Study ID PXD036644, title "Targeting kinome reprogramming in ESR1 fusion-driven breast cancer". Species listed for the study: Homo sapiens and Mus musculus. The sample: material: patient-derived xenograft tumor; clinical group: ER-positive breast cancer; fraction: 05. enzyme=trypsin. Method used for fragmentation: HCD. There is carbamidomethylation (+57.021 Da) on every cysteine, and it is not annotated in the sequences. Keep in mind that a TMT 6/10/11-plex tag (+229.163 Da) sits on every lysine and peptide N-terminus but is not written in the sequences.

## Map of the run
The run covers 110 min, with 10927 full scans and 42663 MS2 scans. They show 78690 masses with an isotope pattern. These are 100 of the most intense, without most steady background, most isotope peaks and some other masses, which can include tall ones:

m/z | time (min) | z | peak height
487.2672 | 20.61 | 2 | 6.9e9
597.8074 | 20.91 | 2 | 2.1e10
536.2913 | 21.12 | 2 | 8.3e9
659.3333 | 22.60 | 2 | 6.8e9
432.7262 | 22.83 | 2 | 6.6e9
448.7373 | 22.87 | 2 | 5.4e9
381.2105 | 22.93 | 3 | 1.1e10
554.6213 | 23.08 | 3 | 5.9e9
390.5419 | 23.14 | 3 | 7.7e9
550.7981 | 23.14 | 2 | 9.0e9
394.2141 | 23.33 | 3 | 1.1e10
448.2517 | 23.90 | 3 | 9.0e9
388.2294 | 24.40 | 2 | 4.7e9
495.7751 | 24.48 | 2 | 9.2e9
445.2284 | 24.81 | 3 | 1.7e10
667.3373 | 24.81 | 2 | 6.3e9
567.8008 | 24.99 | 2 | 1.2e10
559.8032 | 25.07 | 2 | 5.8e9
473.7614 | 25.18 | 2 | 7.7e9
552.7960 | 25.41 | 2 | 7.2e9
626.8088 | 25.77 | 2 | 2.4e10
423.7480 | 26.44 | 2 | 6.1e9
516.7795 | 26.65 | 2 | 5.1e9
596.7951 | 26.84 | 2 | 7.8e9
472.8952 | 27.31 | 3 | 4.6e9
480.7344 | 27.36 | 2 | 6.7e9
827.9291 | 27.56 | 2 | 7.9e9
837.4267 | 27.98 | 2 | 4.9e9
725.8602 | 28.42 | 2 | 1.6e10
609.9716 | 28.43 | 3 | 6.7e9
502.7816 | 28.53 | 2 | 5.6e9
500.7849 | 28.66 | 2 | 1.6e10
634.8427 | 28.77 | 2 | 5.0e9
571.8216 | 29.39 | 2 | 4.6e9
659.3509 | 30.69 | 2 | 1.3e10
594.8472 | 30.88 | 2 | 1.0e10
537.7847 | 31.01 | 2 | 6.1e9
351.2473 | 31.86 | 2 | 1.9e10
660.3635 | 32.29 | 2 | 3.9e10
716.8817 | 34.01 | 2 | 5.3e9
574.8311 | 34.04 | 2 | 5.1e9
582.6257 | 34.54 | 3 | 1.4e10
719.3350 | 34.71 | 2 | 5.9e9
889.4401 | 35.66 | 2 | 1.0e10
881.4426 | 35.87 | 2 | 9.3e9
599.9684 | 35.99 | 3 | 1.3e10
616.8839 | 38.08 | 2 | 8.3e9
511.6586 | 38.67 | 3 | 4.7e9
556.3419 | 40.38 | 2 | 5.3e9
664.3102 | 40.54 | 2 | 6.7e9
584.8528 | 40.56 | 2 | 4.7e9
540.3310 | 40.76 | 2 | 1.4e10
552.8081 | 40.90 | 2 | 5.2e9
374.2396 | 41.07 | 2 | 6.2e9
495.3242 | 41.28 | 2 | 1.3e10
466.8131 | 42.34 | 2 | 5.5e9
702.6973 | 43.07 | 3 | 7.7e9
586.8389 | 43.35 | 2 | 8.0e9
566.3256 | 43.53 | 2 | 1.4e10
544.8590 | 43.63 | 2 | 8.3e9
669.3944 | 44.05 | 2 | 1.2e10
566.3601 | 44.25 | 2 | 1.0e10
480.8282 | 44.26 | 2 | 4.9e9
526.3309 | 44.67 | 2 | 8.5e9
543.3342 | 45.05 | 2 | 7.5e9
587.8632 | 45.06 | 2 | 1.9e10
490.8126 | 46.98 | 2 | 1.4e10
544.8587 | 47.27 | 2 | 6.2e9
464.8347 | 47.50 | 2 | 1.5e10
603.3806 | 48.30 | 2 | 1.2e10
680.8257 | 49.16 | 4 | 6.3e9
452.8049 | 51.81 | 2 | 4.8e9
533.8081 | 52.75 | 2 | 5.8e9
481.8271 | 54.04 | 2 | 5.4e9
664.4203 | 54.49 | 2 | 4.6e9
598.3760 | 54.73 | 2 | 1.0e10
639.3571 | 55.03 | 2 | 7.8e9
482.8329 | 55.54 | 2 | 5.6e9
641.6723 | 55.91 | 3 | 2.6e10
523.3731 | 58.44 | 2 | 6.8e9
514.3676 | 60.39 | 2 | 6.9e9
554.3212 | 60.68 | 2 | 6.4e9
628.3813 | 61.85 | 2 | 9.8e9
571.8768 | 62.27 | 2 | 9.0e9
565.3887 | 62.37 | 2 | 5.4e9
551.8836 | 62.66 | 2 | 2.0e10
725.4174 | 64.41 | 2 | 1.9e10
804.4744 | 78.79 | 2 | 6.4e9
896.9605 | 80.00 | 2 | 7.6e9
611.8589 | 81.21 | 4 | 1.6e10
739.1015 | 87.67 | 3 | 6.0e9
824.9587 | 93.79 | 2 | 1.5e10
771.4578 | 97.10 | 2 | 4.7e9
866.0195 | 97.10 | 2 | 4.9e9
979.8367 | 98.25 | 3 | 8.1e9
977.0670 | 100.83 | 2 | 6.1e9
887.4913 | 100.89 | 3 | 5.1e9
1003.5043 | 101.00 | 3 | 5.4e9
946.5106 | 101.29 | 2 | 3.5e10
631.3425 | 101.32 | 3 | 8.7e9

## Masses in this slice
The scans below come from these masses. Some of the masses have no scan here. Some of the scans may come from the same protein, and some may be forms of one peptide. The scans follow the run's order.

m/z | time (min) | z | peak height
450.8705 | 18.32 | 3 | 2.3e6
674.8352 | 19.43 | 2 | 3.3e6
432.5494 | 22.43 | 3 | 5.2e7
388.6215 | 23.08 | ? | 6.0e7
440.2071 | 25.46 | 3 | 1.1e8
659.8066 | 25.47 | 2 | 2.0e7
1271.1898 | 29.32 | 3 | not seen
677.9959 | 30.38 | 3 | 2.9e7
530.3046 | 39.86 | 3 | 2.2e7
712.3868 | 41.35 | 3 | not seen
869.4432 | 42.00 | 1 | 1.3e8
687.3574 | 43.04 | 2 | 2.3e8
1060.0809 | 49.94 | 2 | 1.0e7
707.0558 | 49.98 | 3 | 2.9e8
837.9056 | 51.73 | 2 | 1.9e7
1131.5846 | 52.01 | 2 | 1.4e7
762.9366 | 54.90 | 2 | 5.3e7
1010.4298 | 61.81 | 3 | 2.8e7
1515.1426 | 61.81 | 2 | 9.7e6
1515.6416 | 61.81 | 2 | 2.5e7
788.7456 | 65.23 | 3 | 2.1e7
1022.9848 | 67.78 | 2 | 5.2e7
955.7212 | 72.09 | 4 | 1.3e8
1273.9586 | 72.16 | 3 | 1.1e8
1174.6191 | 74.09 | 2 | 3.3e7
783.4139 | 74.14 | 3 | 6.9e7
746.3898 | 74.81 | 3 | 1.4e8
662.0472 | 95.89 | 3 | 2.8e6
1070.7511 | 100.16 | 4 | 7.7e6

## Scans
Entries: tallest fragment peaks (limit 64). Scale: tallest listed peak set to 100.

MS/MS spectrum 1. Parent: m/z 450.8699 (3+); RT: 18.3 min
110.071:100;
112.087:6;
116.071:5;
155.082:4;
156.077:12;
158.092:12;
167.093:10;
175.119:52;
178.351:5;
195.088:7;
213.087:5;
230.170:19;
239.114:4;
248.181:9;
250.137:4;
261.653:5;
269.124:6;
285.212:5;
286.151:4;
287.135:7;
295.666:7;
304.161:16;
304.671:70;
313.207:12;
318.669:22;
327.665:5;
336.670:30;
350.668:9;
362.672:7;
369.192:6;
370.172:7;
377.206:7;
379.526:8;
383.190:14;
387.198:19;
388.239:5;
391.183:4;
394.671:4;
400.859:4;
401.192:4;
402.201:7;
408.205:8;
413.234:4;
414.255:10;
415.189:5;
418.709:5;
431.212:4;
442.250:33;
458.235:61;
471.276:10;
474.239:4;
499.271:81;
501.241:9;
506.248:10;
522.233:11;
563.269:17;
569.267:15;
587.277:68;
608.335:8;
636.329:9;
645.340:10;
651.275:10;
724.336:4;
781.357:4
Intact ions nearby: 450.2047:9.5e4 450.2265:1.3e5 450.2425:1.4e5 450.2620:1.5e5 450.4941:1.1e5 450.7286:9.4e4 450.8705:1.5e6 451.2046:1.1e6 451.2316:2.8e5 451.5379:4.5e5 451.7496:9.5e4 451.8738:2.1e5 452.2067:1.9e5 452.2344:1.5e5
Matched peaks:
110.071,H immonium
499.271,b3-64
587.277,y5-64
458.235,y4-64
175.119,y1
442.250,b2-64
387.198,y3-64
230.170,intact tag
563.269,b3
304.161,y2
158.092,y1-17
522.233,y4
651.275,y5
506.248,b2
350.668,b4^2
636.329,b4-64
362.672,y6-64^2
377.206,b1
287.135,y2-17
112.087,R-17 immonium
415.189,b5^2
286.151,y2-18
781.357,y7-64
724.336,y6-64
394.671,y6^2
Best match: M(ox)EGHEAM(ox)ER - 0.99

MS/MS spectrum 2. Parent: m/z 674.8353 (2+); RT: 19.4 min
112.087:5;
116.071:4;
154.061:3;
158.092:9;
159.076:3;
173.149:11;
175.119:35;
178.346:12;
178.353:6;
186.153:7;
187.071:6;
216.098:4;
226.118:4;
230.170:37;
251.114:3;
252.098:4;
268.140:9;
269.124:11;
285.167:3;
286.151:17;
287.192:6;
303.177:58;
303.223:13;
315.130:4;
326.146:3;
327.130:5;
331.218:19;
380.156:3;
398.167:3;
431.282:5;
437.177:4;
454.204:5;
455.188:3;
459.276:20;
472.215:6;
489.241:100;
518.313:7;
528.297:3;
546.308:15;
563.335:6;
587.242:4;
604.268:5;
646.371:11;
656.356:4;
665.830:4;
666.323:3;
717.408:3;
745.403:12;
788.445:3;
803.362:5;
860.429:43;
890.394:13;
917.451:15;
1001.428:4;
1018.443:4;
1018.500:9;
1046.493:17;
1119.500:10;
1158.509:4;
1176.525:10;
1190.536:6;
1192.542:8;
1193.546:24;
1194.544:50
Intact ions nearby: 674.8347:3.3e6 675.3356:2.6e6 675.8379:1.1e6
Matched peaks:
489.241,y4
303.177,y2
860.429,b6
230.170,intact tag
175.119,y1
459.276,b2
331.218,b1
1046.493,b8
286.151,y2-17
917.451,b7
546.308,b3
890.394,y8
303.223,a1
745.403,b5
158.092,y1-17
1018.500,a8
518.313,a3
187.071,internal-AD
472.215,y4-17
431.282,a2
604.268,y5
112.087,R-17 immonium
803.362,y7
315.130,internal-QAD
665.830,parent-18^2
656.356,b4-18
216.098,internal-QS
587.242,y5-17
1001.428,y9-17
717.408,a5
285.167,y2-18
159.076,internal-AD-28
528.297,b3-18
666.323,parent-17^2
Best match: TQSQADGEQR - 0.99

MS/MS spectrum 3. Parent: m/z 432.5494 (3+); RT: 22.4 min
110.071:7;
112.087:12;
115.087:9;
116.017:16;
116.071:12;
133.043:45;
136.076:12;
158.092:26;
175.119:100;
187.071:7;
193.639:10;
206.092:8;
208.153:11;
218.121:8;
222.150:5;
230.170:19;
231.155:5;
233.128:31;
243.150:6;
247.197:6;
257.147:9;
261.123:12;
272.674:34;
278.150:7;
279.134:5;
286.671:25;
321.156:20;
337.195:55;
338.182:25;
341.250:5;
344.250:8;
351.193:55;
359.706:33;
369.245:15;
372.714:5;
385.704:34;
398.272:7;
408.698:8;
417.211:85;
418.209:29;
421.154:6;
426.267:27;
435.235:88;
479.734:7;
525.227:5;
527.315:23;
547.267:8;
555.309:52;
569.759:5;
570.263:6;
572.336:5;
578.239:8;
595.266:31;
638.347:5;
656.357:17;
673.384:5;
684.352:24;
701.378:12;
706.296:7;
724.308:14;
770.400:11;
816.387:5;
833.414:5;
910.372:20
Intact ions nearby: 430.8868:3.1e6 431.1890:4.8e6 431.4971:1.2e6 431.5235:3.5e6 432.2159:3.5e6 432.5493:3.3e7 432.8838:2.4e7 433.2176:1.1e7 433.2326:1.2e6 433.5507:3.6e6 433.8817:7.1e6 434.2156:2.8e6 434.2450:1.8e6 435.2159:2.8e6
Matched peaks:
175.119,y1
435.235,y3
351.193,b4^2
555.309,b3-17
133.043,C(cam) immonium
233.128,internal-PY-28
595.266,y4
418.209,y3-17
426.267,b2-17
158.092,y1-17
286.671,b3^2
338.182,y2
684.352,b4-17
321.156,y2-17
910.372,y7
230.170,intact tag
724.308,y5
261.123,internal-PY
112.087,R-17 immonium
701.378,b4
136.076,Y immonium
193.639,b1^2
578.239,y4-17
218.121,y3^2
187.071,internal-GE
706.296,y5-18
479.734,b6^2
421.154,internal-CPY
673.384,a4
572.336,b3
222.150,b2^2
Best match: RGEECPYR - 0.99

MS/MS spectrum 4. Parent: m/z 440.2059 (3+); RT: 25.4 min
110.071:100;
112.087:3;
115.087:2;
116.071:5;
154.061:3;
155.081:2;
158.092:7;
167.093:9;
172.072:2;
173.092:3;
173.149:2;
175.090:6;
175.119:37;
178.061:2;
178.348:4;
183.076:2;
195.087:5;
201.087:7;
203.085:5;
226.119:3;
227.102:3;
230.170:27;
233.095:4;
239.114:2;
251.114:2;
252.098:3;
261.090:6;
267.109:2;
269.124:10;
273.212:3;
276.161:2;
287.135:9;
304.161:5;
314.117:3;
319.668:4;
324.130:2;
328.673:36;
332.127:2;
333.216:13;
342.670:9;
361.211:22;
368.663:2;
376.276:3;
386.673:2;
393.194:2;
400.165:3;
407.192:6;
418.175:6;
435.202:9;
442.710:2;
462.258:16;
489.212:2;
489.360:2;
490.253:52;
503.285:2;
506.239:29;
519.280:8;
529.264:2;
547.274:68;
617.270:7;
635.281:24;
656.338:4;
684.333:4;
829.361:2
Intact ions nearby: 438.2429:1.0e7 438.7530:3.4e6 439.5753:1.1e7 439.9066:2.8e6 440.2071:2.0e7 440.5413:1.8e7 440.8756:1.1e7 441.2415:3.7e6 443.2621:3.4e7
Matched peaks:
110.071,H immonium
547.274,b3
490.253,b2
175.119,y1
506.239,y4
230.170,intact tag
635.281,y5
361.211,b1
462.258,a2
333.216,a1
287.135,y2-17
342.670,b4^2
167.093,internal-GH-28
435.202,y3
519.280,a3
617.270,y5-18
158.092,y1-17
201.087,internal-EA
261.090,internal-ME
175.090,internal-AM-28
407.192,b5^2
418.175,y3-17
304.161,y2
195.087,internal-GH
203.085,internal-AM
233.095,internal-ME-28
656.338,a4
684.333,b4
173.092,internal-EA-28
314.117,internal-EAM-18
112.087,R-17 immonium
489.212,y4-17
324.130,internal-EGH
332.127,internal-EAM
183.076,internal-EA-18
239.114,internal-HE-28
267.109,internal-HE
386.673,y6^2
829.361,y7
529.264,b3-18
442.710,b6^2
Best match: MEGHEAMER - 0.99

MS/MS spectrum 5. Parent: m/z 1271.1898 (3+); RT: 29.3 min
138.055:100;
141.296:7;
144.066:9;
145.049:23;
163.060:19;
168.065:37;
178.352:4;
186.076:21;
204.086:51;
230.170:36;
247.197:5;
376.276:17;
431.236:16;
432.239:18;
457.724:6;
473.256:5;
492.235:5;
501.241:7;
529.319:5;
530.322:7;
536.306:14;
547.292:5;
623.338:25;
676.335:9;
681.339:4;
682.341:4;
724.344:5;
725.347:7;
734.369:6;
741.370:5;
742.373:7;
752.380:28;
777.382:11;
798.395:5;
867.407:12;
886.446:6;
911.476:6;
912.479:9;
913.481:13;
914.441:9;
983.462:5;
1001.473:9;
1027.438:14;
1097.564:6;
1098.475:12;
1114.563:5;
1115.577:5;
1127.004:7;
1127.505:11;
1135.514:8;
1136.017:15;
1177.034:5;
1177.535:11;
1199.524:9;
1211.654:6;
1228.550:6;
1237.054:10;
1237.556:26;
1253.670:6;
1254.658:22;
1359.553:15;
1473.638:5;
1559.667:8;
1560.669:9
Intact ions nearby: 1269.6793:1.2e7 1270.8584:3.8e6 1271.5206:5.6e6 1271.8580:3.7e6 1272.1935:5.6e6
Matched peaks:
138.055,HexNAc fragment
204.086,HexNAc
168.065,HexNAc-2H2O
230.170,intact tag
752.380,y4
1237.556,Y1^2+i
623.338,y3
186.076,HexNAc-H2O
376.276,y1
1136.017,Y0^2+i
1359.553,y9
1027.438,y6
536.306,y2
867.407,y5
1098.475,y7
1237.054,Y1^2
1560.669,y11+i
1199.524,y8
912.479,b6+i
144.066,HexNAc fragment
1135.514,Y0^2
1559.667,y11
911.476,b6
734.369,y4-18
798.395,b5
473.256,b2
Best match: N(HexNAc2Hex7)ETHSICTACDESCK picked at isotope +1 - 0.90

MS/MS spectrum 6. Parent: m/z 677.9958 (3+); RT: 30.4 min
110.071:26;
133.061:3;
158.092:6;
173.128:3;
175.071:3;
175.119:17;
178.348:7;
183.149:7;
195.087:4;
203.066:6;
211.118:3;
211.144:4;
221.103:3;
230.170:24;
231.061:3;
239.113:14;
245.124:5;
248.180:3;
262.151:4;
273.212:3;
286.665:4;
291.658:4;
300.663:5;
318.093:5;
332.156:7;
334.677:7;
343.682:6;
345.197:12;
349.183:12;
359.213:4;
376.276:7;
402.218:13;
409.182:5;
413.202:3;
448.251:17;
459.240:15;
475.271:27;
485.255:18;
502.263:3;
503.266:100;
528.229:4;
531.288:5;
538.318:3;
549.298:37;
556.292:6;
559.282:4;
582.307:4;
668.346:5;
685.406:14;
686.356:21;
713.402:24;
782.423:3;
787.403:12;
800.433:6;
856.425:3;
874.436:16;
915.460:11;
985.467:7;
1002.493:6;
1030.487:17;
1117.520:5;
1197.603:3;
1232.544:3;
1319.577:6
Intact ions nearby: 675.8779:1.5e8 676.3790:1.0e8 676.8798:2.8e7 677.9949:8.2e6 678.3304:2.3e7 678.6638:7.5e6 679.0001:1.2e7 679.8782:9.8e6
Matched peaks:
503.266,b3
549.298,y5
475.271,a3
110.071,H immonium
230.170,intact tag
713.402,b5
686.356,y6
485.255,b3-18
175.119,y1
1030.487,b8
448.251,y4
874.436,y8
685.406,a5
239.113,internal-TH
402.218,b2
349.183,y3
345.197,b1
787.403,y7
915.460,b7
334.677,y6-18^2
183.149,internal-PL-28
985.467,y9-17
332.156,y3-17
1002.493,y9
203.066,internal-SD
158.092,y1-17
800.433,b6
1319.577,y12
343.682,y6^2
318.093,internal-SDD
1117.520,y10
531.288,y5-18
245.124,y2-17
668.346,y6-18
262.151,y2
211.144,internal-PL
582.307,b4-18
528.229,internal-PLSDD
231.061,internal-DD
856.425,y8-18
175.071,internal-SS
221.103,internal-TH-18
211.118,internal-TH-28
413.202,internal-PLSD
1232.544,y11
782.423,b6-18
Best match: DGTPLSDDQSTHTVSSR - 0.99

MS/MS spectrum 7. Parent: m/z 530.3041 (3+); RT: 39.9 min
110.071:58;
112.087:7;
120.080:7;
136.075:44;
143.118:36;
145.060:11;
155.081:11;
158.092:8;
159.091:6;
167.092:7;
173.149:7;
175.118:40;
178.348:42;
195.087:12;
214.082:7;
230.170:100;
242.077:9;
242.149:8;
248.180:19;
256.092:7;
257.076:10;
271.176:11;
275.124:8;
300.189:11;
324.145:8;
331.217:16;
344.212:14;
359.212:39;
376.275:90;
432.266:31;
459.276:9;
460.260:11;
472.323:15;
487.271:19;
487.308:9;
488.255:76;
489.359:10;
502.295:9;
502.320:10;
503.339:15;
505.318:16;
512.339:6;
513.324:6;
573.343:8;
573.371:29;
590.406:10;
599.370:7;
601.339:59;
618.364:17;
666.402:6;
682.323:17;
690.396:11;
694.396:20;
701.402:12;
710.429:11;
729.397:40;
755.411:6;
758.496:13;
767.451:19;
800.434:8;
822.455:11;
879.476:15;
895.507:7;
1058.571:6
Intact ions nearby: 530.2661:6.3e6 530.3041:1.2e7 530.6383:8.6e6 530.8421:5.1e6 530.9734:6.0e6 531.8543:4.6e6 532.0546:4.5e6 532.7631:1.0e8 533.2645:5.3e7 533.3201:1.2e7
Matched peaks:
230.170,intact tag
110.071,H immonium
136.075,Y immonium
175.118,y1
432.266,b2
573.371,y5
694.396,b4
767.451,y7
331.217,b1
879.476,b6
503.339,a3
472.323,y4
271.176,y2-17
822.455,b5
710.429,y6
158.092,y1-17
112.087,R-17 immonium
895.507,y8
666.402,a4
513.324,b3-18
1058.571,y9
Best match: TTVYQGHTALLR - 0.99

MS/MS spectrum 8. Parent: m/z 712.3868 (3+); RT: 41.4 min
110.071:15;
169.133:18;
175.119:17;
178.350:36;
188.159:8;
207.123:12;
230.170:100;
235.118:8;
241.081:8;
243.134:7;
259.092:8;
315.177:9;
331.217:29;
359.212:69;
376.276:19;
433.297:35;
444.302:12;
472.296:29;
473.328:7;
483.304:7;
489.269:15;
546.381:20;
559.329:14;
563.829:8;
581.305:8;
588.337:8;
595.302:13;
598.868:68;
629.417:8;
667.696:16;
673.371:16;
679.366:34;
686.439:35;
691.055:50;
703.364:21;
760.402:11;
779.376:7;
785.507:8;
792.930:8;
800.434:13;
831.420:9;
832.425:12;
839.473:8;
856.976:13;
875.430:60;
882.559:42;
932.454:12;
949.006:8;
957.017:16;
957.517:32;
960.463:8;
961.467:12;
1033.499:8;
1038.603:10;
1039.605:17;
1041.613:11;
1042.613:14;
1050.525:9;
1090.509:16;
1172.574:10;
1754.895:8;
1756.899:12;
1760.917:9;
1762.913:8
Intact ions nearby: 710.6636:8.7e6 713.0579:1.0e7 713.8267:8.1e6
Matched peaks:
230.170,intact tag
359.212,b1
875.430,b6
691.055,parent-64^3
882.559,y7-64
686.439,y5-64
433.297,y2
331.217,a1
472.296,b2
546.381,y3
376.276,y1
673.371,b4
559.329,b3
595.302,b9^2
932.454,b7
444.302,a2
760.402,b5
1172.574,b9-17
315.177,internal-GTR
629.417,y4-64
785.507,y6-64
1033.499,b8
Best match: EISNSDGTRPVGM(ox)LGK - 0.99

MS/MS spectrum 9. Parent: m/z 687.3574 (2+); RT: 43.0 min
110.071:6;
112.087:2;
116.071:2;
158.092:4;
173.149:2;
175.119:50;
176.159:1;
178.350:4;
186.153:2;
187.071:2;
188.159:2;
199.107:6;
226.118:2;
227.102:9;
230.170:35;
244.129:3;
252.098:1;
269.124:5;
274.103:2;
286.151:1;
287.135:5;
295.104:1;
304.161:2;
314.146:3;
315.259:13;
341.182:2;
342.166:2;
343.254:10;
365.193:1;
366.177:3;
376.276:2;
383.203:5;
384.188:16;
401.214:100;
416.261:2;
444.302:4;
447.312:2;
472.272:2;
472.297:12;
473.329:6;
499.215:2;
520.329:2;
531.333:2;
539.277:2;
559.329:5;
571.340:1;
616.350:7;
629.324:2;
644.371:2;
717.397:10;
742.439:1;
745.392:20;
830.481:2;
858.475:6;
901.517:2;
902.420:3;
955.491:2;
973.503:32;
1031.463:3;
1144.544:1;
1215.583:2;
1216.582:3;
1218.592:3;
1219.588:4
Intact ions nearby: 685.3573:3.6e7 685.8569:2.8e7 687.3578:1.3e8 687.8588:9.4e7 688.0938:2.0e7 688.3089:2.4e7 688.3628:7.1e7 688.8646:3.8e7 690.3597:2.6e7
Matched peaks:
401.214,y3
175.119,y1
230.170,intact tag
973.503,b7
745.392,b5
384.188,y3-17
315.259,a1
472.297,b2
343.254,b1
717.397,a5
227.102,internal-PE
616.350,b4
199.107,internal-PE-28
858.475,b6
383.203,y3-18
559.329,b3
287.135,y2-17
158.092,y1-17
444.302,a2
1031.463,y9
902.420,y8
830.481,a6
531.333,a3
499.215,y4-17
187.071,internal-GE
304.161,y2
955.491,b7-18
112.087,R-17 immonium
629.324,y5
274.103,internal-ESG
286.151,y2-18
Best match: IESGELDPER - 0.99

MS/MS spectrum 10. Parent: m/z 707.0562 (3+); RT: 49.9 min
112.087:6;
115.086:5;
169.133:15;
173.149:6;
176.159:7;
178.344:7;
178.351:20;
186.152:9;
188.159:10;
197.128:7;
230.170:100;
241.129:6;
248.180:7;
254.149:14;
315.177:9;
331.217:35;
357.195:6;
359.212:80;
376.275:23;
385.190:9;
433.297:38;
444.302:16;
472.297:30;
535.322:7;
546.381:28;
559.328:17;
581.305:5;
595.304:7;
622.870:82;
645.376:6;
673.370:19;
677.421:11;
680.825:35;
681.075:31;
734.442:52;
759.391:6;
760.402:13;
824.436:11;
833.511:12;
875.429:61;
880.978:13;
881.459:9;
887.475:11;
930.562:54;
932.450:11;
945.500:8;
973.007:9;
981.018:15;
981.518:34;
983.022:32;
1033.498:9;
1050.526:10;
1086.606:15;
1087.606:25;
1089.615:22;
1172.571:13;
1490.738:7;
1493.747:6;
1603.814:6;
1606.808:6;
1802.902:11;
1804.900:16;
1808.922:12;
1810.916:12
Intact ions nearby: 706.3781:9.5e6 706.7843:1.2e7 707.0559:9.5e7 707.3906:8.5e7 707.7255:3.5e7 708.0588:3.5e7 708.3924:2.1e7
Compared with scan 8, the neutral mass is about 15.99 Da lighter. Shared peaks include scan 8's b5, b6, b7, b8, b9^2, y1, y2 and y3.
Matched peaks:
230.170,intact tag
622.870,y10^2
359.212,b1
875.429,b6
930.562,y7
734.442,y5
433.297,y2
331.217,a1
472.297,b2
546.381,y3
376.275,y1
673.370,b4
559.328,b3
444.302,a2
169.133,internal-PV-28
254.149,internal-PVG
880.978,y15^2
760.402,b5
1172.571,b9-17
833.511,y6
677.421,y4
932.450,b7
824.436,y14^2
1033.498,b8
315.177,internal-GTR
385.190,internal-PVGM
595.304,b9^2
535.322,y8-17^2
197.128,internal-PV
645.376,a4
112.087,R-17 immonium
Best match: EISNSDGTRPVGMLGK - 0.99

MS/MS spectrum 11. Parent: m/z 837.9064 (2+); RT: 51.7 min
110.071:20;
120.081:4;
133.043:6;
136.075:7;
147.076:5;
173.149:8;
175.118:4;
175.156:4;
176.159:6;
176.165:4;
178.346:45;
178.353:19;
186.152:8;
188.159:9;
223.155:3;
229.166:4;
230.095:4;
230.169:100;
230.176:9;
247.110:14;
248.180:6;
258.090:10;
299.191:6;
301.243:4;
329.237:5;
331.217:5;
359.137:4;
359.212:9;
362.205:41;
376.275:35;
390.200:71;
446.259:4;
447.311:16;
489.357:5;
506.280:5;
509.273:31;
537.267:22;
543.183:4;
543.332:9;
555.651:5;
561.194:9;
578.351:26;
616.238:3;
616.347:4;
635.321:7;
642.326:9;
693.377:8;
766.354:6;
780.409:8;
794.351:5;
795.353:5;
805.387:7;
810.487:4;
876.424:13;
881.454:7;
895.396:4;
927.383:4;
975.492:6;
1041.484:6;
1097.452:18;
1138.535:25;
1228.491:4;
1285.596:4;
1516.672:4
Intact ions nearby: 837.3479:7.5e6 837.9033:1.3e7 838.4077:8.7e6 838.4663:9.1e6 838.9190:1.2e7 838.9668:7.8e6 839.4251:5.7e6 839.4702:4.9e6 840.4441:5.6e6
Matched peaks:
230.169,intact tag
390.200,b1
362.205,a1
376.275,y1
509.273,a2
578.351,y3
1138.535,y8
537.267,b2
1097.452,b7
447.311,y2
258.090,internal-PC
561.194,internal-PCTSD
693.377,y4
780.409,y5
881.454,y6
1041.484,y7
133.043,C(cam) immonium
766.354,a4
794.351,b4
1228.491,b8
1285.596,y9
895.396,b5
359.137,internal-PCT
230.095,internal-PC-28
120.081,F immonium
Best match: CFPCTSDMAK - 0.99

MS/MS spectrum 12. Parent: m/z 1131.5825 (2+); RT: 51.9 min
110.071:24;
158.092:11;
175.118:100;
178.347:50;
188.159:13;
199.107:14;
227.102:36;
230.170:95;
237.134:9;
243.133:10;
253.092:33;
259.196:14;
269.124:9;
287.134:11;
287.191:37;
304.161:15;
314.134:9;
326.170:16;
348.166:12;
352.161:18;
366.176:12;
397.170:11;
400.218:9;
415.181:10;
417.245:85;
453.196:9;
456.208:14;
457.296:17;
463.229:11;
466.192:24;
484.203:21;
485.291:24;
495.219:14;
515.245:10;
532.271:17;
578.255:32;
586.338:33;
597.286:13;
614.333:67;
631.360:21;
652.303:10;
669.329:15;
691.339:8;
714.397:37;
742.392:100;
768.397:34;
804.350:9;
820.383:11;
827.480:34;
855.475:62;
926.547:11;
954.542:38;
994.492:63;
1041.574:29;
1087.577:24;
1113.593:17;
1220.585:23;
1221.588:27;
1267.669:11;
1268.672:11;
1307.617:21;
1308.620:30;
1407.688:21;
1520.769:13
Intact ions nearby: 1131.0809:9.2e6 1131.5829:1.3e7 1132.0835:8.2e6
Matched peaks:
175.118,y1
742.392,b5
230.170,intact tag
417.245,y3
614.333,b4
994.492,y8
855.475,b6
954.542,b7
287.191,b1
714.397,a5
227.102,internal-PE
827.480,a6
768.397,y6
586.338,a4
253.092,internal-HD
578.255,internal-PEVHD
1308.620,y11+i
1041.574,b8
1221.588,y10+i
485.291,b3
110.071,H immonium
1220.585,y10
1307.617,y11
352.161,internal-VHD
457.296,a3
532.271,y4
326.170,internal-PEV
669.329,y5
304.161,y2
495.219,internal-HDIE
199.107,internal-PT
259.196,a1
456.208,internal-PTEQ
348.166,internal-EVH-18
366.176,internal-EVH
1268.672,b10+i
926.547,a7
158.092,y1-17
1267.669,b10
287.134,y2-17
463.229,internal-PEVH
652.303,y5-17
515.245,y4-17
243.133,internal-IE
400.218,y3-17
314.134,internal-SPE
453.196,internal-PEPE
237.134,internal-VH
691.339,internal-PEVHDI
Best match: GPTEQLVSPEPEVHDIER picked at isotope +1 - 0.99

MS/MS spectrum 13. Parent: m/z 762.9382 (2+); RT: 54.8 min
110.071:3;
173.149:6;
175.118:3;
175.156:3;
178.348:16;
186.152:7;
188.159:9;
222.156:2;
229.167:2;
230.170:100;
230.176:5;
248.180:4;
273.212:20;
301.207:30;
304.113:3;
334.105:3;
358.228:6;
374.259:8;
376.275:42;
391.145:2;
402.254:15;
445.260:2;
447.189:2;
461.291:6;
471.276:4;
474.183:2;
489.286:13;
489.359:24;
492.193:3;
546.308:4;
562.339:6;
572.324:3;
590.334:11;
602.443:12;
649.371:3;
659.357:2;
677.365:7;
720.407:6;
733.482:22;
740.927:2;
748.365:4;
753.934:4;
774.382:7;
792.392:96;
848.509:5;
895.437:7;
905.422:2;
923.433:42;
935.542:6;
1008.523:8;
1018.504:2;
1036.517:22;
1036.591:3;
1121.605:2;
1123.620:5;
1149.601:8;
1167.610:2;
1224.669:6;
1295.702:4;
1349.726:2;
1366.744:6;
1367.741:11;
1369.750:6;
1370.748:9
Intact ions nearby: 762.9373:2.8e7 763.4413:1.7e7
Matched peaks:
230.170,intact tag
792.392,b6
376.275,y1
923.433,b7
301.207,b1
489.359,y2
733.482,y4
1036.517,b8
273.212,a1
402.254,b2
489.286,b3
602.443,y3
590.334,b4
1149.601,b9
374.259,a2
1008.523,a8
677.365,b5
895.437,a7
774.382,b6-18
1224.669,y9
562.339,a4
935.542,y6
461.291,a3
1123.620,y8
848.509,y5
471.276,b3-18
753.934,parent-18^2
572.324,b4-18
649.371,a5
304.113,internal-TSD
1036.591,y7
334.105,internal-SDM
659.357,b5-18
905.422,b7-18
391.145,internal-STSD
1018.504,b8-18
447.189,internal-SDML
1121.605,a9
Best match: ATSTSDMLLK - 0.99

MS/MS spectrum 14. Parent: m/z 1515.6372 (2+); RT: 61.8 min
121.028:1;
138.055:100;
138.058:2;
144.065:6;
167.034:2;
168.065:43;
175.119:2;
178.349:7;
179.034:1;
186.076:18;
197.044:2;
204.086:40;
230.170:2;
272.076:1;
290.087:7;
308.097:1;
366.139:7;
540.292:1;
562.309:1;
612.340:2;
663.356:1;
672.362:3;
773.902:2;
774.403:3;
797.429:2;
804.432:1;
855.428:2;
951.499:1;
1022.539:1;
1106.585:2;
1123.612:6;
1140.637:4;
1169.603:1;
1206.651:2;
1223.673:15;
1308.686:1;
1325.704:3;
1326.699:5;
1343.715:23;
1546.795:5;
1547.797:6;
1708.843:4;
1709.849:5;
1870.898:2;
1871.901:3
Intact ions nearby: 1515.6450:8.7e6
Matched peaks:
138.055,HexNAc fragment
168.065,HexNAc-2H2O
204.086,HexNAc
1343.715,Y1
186.076,HexNAc-H2O
290.087,NeuGc-H2O
366.139,HexHexNAc
1547.797,Y2+i
144.065,HexNAc fragment
1546.795,Y2
1709.849,Y3+i
1140.637,Y0
1708.843,Y3
1871.901,Y4+i
774.403,Y2^2+i
672.362,Y1^2
175.119,y1
773.902,Y2^2
797.429,y7
230.170,intact tag
1870.898,Y4
308.097,NeuGc
540.292,y4
Best match: N(HexNAc3Hex6NeuGc1)GSLFAFR picked at isotope +1 - 0.90

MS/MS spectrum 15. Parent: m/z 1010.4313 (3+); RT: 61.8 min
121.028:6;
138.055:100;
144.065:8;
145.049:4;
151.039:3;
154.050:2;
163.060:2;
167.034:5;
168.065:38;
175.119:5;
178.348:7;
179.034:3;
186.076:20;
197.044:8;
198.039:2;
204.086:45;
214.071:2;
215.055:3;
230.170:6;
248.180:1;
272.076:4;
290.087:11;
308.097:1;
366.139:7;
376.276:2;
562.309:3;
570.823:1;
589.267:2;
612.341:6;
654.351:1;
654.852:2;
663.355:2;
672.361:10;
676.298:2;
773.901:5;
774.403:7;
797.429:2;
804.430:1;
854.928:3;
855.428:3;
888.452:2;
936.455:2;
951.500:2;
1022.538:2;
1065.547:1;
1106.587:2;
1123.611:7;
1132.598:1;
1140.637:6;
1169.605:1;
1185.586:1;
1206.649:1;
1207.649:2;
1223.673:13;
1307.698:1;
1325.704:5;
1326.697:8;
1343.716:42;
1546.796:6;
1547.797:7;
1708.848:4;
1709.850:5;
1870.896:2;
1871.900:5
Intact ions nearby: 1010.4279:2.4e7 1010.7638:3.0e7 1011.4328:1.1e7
Matched peaks:
138.055,HexNAc fragment
204.086,HexNAc
1343.716,Y1
168.065,HexNAc-2H2O
186.076,HexNAc-H2O
290.087,NeuGc-H2O
672.361,Y1^2
144.065,HexNAc fragment
366.139,HexHexNAc
1547.797,Y2+i
774.403,Y2^2+i
1140.637,Y0
1546.796,Y2
230.170,intact tag
773.901,Y2^2
175.119,y1
1871.900,Y4+i
1709.850,Y3+i
1708.848,Y3
855.428,Y3^2+i
854.928,Y3^2
1870.896,Y4
797.429,y7
570.823,Y0^2
308.097,NeuGc
Best match: N(HexNAc3Hex6NeuGc1)GSLFAFR - 0.90

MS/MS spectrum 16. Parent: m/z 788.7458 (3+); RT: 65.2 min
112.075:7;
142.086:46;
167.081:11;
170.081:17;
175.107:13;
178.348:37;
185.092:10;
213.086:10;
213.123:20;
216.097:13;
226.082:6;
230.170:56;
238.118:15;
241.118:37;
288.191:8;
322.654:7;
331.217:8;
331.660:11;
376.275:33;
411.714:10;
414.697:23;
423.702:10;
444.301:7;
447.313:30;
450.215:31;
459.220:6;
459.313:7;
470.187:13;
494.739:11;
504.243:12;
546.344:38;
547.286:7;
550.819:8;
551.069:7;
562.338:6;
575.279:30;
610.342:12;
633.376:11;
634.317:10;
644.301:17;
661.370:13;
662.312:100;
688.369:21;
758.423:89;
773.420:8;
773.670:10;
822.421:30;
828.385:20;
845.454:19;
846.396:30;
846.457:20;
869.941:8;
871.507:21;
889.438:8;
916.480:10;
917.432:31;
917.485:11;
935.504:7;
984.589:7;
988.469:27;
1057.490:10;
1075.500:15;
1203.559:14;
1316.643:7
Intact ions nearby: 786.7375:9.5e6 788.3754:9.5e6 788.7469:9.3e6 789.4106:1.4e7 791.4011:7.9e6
Matched peaks:
662.312,b4
758.423,y5-64
230.170,intact tag
546.344,y3-64
376.275,y1
917.432,b7
822.421,y5
846.396,b6
575.279,b3
988.469,b8
871.507,y6-64
828.385,b6-18
644.301,b4-18
1075.500,b9
1203.559,b10
661.370,y4-64
504.243,b2
610.342,y3
917.485,y6-18
634.317,a4
1057.490,b9-18
411.714,y5^2
889.438,a7
935.504,y6
547.286,a3
459.313,y2-64
984.589,y7-64
1316.643,b11
Best match: NCASPSAASQLILPDSM(ox)K - 0.99

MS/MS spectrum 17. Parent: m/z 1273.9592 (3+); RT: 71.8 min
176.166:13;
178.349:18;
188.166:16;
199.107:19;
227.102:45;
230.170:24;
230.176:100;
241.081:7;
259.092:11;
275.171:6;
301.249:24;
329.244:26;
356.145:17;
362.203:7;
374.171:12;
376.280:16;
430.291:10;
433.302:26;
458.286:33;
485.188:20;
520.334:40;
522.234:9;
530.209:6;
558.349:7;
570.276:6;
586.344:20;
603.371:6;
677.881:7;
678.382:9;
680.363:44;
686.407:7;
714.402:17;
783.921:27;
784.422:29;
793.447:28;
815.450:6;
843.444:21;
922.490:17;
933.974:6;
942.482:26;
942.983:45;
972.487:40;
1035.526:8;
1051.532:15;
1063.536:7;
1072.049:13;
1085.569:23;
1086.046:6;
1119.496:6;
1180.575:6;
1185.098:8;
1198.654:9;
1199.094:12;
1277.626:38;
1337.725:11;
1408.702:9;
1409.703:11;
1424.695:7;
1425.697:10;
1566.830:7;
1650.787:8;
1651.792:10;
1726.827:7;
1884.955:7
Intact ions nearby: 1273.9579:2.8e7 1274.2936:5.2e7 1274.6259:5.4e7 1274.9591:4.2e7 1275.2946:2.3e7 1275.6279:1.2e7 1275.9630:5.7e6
Matched peaks:
942.983,b14^2+i
227.102,internal-PE
680.363,y4
972.487,b6
520.334,y3
1277.626,y9
458.286,b2
784.422,b11^2+i
793.447,y5
783.921,b11^2
433.302,y2
329.244,b1
942.482,b14^2
301.249,a1
230.170,intact tag
1085.569,b7
843.444,b5
586.344,b3
485.188,internal-PEEE
199.107,internal-TP
922.490,y6
714.402,b4
356.145,internal-PEE
376.280,y1
1051.532,y7
374.171,internal-PEF
1337.725,b9-17
259.092,internal-EE
430.291,a2
1425.697,y10+i
1651.792,y12+i
1198.654,b8
678.382,b9^2+i
1650.787,y12
1424.695,y10
558.349,a3
686.407,a4
677.881,b9^2
241.081,internal-EE-18
1566.830,b11
933.974,b14-17^2
815.450,a5
530.209,internal-PDTTD
1180.575,y8
Best match: VEQQEEILRPDTTDQGTPEFPEEELCSGK - 0.99

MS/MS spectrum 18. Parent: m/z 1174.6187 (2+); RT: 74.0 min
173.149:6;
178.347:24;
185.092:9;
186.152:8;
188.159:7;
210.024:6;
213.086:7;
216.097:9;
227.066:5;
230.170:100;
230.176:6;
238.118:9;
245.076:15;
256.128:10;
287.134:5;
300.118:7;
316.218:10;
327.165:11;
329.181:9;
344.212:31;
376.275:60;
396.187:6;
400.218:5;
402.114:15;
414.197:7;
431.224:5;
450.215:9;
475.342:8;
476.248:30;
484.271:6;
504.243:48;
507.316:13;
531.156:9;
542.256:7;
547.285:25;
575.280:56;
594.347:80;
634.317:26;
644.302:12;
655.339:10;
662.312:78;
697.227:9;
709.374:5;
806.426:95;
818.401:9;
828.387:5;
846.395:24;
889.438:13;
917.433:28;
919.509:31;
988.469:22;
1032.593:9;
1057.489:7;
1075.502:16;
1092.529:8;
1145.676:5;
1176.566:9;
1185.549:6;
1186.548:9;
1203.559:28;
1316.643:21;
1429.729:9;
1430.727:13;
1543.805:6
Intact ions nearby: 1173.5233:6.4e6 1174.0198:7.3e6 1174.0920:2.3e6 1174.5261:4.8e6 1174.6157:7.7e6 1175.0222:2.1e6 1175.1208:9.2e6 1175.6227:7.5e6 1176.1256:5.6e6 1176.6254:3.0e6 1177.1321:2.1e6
Compared with scan 16, the neutral mass is about 15.99 Da lighter. The peaks in common include that scan's b4, b6, b7, b8, b9, b10, b11 and y1. Shifted by that mass: scan 16's y3 to 594.347, y5 to 806.426, y6 to 919.509.
Matched peaks:
230.170,intact tag
806.426,y5
594.347,y3
662.312,b4
376.275,y1
575.280,b3
504.243,b2
919.509,y6
344.212,b1
476.248,a2
917.433,b7
1203.559,b10
634.317,a4
547.285,a3
846.395,b6
988.469,b8
1316.643,b11
1075.502,b9
507.316,y2
889.438,a7
1430.727,b12+i
644.302,b4-18
327.165,internal-PSAA
256.128,internal-ASP
316.218,a1
1032.593,y7
329.181,internal-SQL
185.092,internal-SP
216.097,internal-SQ
818.401,a6
238.118,internal-ASP-18
1429.729,b12
300.118,internal-PDS
542.256,internal-PSAASQ
414.197,internal-PSAAS
1057.489,b9-18
213.086,internal-PD
1185.549,b10-18
1145.676,y8
287.134,internal-ASQ
828.387,b6-18
709.374,y4
400.218,internal-ASQL
Best match: NCASPSAASQLILPDSMK - 0.99

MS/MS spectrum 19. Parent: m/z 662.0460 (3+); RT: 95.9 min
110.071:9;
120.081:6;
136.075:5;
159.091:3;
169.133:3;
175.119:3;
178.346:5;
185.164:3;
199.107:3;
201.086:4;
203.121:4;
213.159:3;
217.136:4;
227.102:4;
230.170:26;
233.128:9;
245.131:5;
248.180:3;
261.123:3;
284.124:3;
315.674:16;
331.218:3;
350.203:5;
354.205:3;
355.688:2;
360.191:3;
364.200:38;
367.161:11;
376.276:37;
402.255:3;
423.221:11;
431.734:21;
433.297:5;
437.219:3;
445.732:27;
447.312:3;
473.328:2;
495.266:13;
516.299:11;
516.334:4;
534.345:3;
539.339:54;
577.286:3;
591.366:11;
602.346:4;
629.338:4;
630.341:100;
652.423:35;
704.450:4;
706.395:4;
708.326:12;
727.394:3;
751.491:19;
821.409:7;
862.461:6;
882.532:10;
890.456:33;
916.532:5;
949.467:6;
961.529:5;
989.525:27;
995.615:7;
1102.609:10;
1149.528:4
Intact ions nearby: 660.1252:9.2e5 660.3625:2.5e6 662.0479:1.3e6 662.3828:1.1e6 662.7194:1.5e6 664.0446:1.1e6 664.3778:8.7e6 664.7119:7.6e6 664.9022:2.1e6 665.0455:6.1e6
Matched peaks:
630.341,b4
539.339,y2
376.276,y1
652.423,y3
890.456,b6
989.525,b7
230.170,intact tag
751.491,y4
516.299,b3
1102.609,b8
882.532,y5
233.128,internal-PY-28
995.615,y6
862.461,a6
961.529,a7
136.075,Y immonium
245.131,internal-LM
602.346,a4
217.136,internal-LM-28
402.255,b2
185.164,internal-VL-28
727.394,b5
213.159,internal-VL
331.218,b1
261.123,internal-PY
360.191,internal-PYV
Best match: TANNPYVLMVLYK - 0.99

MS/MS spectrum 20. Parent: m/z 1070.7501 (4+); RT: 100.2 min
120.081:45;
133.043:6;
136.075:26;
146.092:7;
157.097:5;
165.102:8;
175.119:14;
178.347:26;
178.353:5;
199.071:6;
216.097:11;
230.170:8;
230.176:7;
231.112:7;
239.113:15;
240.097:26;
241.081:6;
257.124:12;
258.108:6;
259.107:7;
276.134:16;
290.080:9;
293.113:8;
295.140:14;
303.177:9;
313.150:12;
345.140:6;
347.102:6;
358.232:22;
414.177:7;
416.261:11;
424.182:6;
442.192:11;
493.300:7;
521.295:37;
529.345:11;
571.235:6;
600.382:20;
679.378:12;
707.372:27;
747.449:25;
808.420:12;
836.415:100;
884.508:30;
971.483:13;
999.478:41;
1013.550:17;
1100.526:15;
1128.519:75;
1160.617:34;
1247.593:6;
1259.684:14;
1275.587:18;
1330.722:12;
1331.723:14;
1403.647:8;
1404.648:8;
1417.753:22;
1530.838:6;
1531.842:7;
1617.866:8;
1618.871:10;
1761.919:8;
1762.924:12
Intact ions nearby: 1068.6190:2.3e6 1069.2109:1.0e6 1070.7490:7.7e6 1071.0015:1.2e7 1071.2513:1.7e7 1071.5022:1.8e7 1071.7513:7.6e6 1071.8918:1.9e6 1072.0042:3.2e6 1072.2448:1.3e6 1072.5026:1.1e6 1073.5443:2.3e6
Matched peaks:
836.415,b4
1128.519,b6
120.081,F immonium
999.478,b5
521.295,b2
1160.617,y9
884.508,y7
707.372,b3
136.075,Y immonium
240.097,internal-QE-18
747.449,y6
1417.753,y12
358.232,b1
600.382,y5
1275.587,b7
1013.550,y8
276.134,internal-FQ
1100.526,a6
1259.684,y10
295.140,internal-QPS-18
1331.723,y11+i
175.119,y1
971.483,a5
679.378,a3
1762.924,y16+i
1330.722,y11
808.420,a4
313.150,internal-QPS
257.124,internal-QQ
216.097,internal-SQ
416.261,y3
442.192,internal-PSQE
529.345,y4
1618.871,y14+i
303.177,y2
290.080,internal-EC
1404.648,b8+i
1617.866,y14
293.113,internal-EY
1761.919,y16
1403.647,b8
230.170,intact tag
1531.842,y13+i
493.300,a2
414.177,internal-FEH
1530.838,y13
571.235,internal-PSQEE
1247.593,a7
345.140,internal-SQE
347.102,internal-CEG
133.043,C(cam) immonium
258.108,internal-QE
Best match: QYWEYEFQQQPSQEECEGSSLSAVFEHFALLQR - 0.99

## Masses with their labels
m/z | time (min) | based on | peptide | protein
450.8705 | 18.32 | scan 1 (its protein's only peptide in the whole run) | M(ox)EGHEAM(ox)ER | GATAD2B (rests on one peptide)
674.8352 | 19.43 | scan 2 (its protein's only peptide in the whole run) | TQSQADGEQR | PITPNM2 (rests on one peptide)
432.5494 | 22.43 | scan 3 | RGEECPYR | RBM22
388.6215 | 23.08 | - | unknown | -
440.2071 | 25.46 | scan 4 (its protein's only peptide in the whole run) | MEGHEAMER | GATAD2B (rests on one peptide)
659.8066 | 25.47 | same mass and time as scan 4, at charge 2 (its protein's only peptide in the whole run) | MEGHEAMER | GATAD2B (rests on one peptide)
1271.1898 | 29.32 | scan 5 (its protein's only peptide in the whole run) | N(HexNAc2Hex7)ETHSICTACDESCK picked at isotope +1 | CRELD2 (rests on one peptide)
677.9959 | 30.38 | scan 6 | DGTPLSDDQSTHTVSSR | Ptk7
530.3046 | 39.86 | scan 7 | TTVYQGHTALLR | Ptk7
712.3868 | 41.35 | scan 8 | EISNSDGTRPVGM(ox)LGK | RBM22
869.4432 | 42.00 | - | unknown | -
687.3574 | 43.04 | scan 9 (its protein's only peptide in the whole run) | IESGELDPER | RAB4A (rests on one peptide)
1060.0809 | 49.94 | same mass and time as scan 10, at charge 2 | EISNSDGTRPVGMLGK | RBM22
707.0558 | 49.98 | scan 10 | EISNSDGTRPVGMLGK | RBM22
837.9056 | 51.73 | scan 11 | CFPCTSDMAK | SEC24D
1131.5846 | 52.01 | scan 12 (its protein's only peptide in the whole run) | GPTEQLVSPEPEVHDIER picked at isotope +1 | PPM1A (rests on one peptide)
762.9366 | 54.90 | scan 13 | ATSTSDMLLK | RBM22
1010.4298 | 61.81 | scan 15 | N(HexNAc3Hex6NeuGc1)GSLFAFR | Vtn
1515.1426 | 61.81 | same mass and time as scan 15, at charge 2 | N(HexNAc3Hex6NeuGc1)GSLFAFR | Vtn
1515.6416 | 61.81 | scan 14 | N(HexNAc3Hex6NeuGc1)GSLFAFR picked at isotope +1 | Vtn
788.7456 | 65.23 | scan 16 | NCASPSAASQLILPDSM(ox)K | SEC24D
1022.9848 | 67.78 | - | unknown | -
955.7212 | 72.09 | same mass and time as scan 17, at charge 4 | VEQQEEILRPDTTDQGTPEFPEEELCSGK | Vtn
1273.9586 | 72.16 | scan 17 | VEQQEEILRPDTTDQGTPEFPEEELCSGK | Vtn
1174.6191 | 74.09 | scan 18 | NCASPSAASQLILPDSMK | SEC24D
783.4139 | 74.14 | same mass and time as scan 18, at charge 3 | NCASPSAASQLILPDSMK | SEC24D
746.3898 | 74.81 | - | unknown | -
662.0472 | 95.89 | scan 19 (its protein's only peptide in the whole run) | TANNPYVLMVLYK | Lcp2 (rests on one peptide)
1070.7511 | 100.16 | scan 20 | QYWEYEFQQQPSQEECEGSSLSAVFEHFALLQR | Vtn

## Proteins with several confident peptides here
- Scans 3, 8, 10 and 13: 3 peptides of Pre-mRNA-splicing factor RBM22 (RBM22, Q9NW64). These scans cover residues 124-149 and 175-182 of its 420 residues.
- Scans 6 and 7: 2 peptides of Inactive tyrosine-protein kinase 7 (Ptk7, Q8BKG3, Mus musculus). These scans cover residues 157-173 and 593-604 of its 1062 residues.
- Scans 11, 16 and 18: 2 peptides of Protein transport protein Sec24D (SEC24D, O94855). These scans cover residues 318-327 and 823-840 of its 1032 residues.
- Scans 14, 15, 17 and 20: 3 peptides of Vitronectin (Vtn, P29788, Mus musculus). These scans cover residues 130-158, 168-175 and 277-309 of its 478 residues.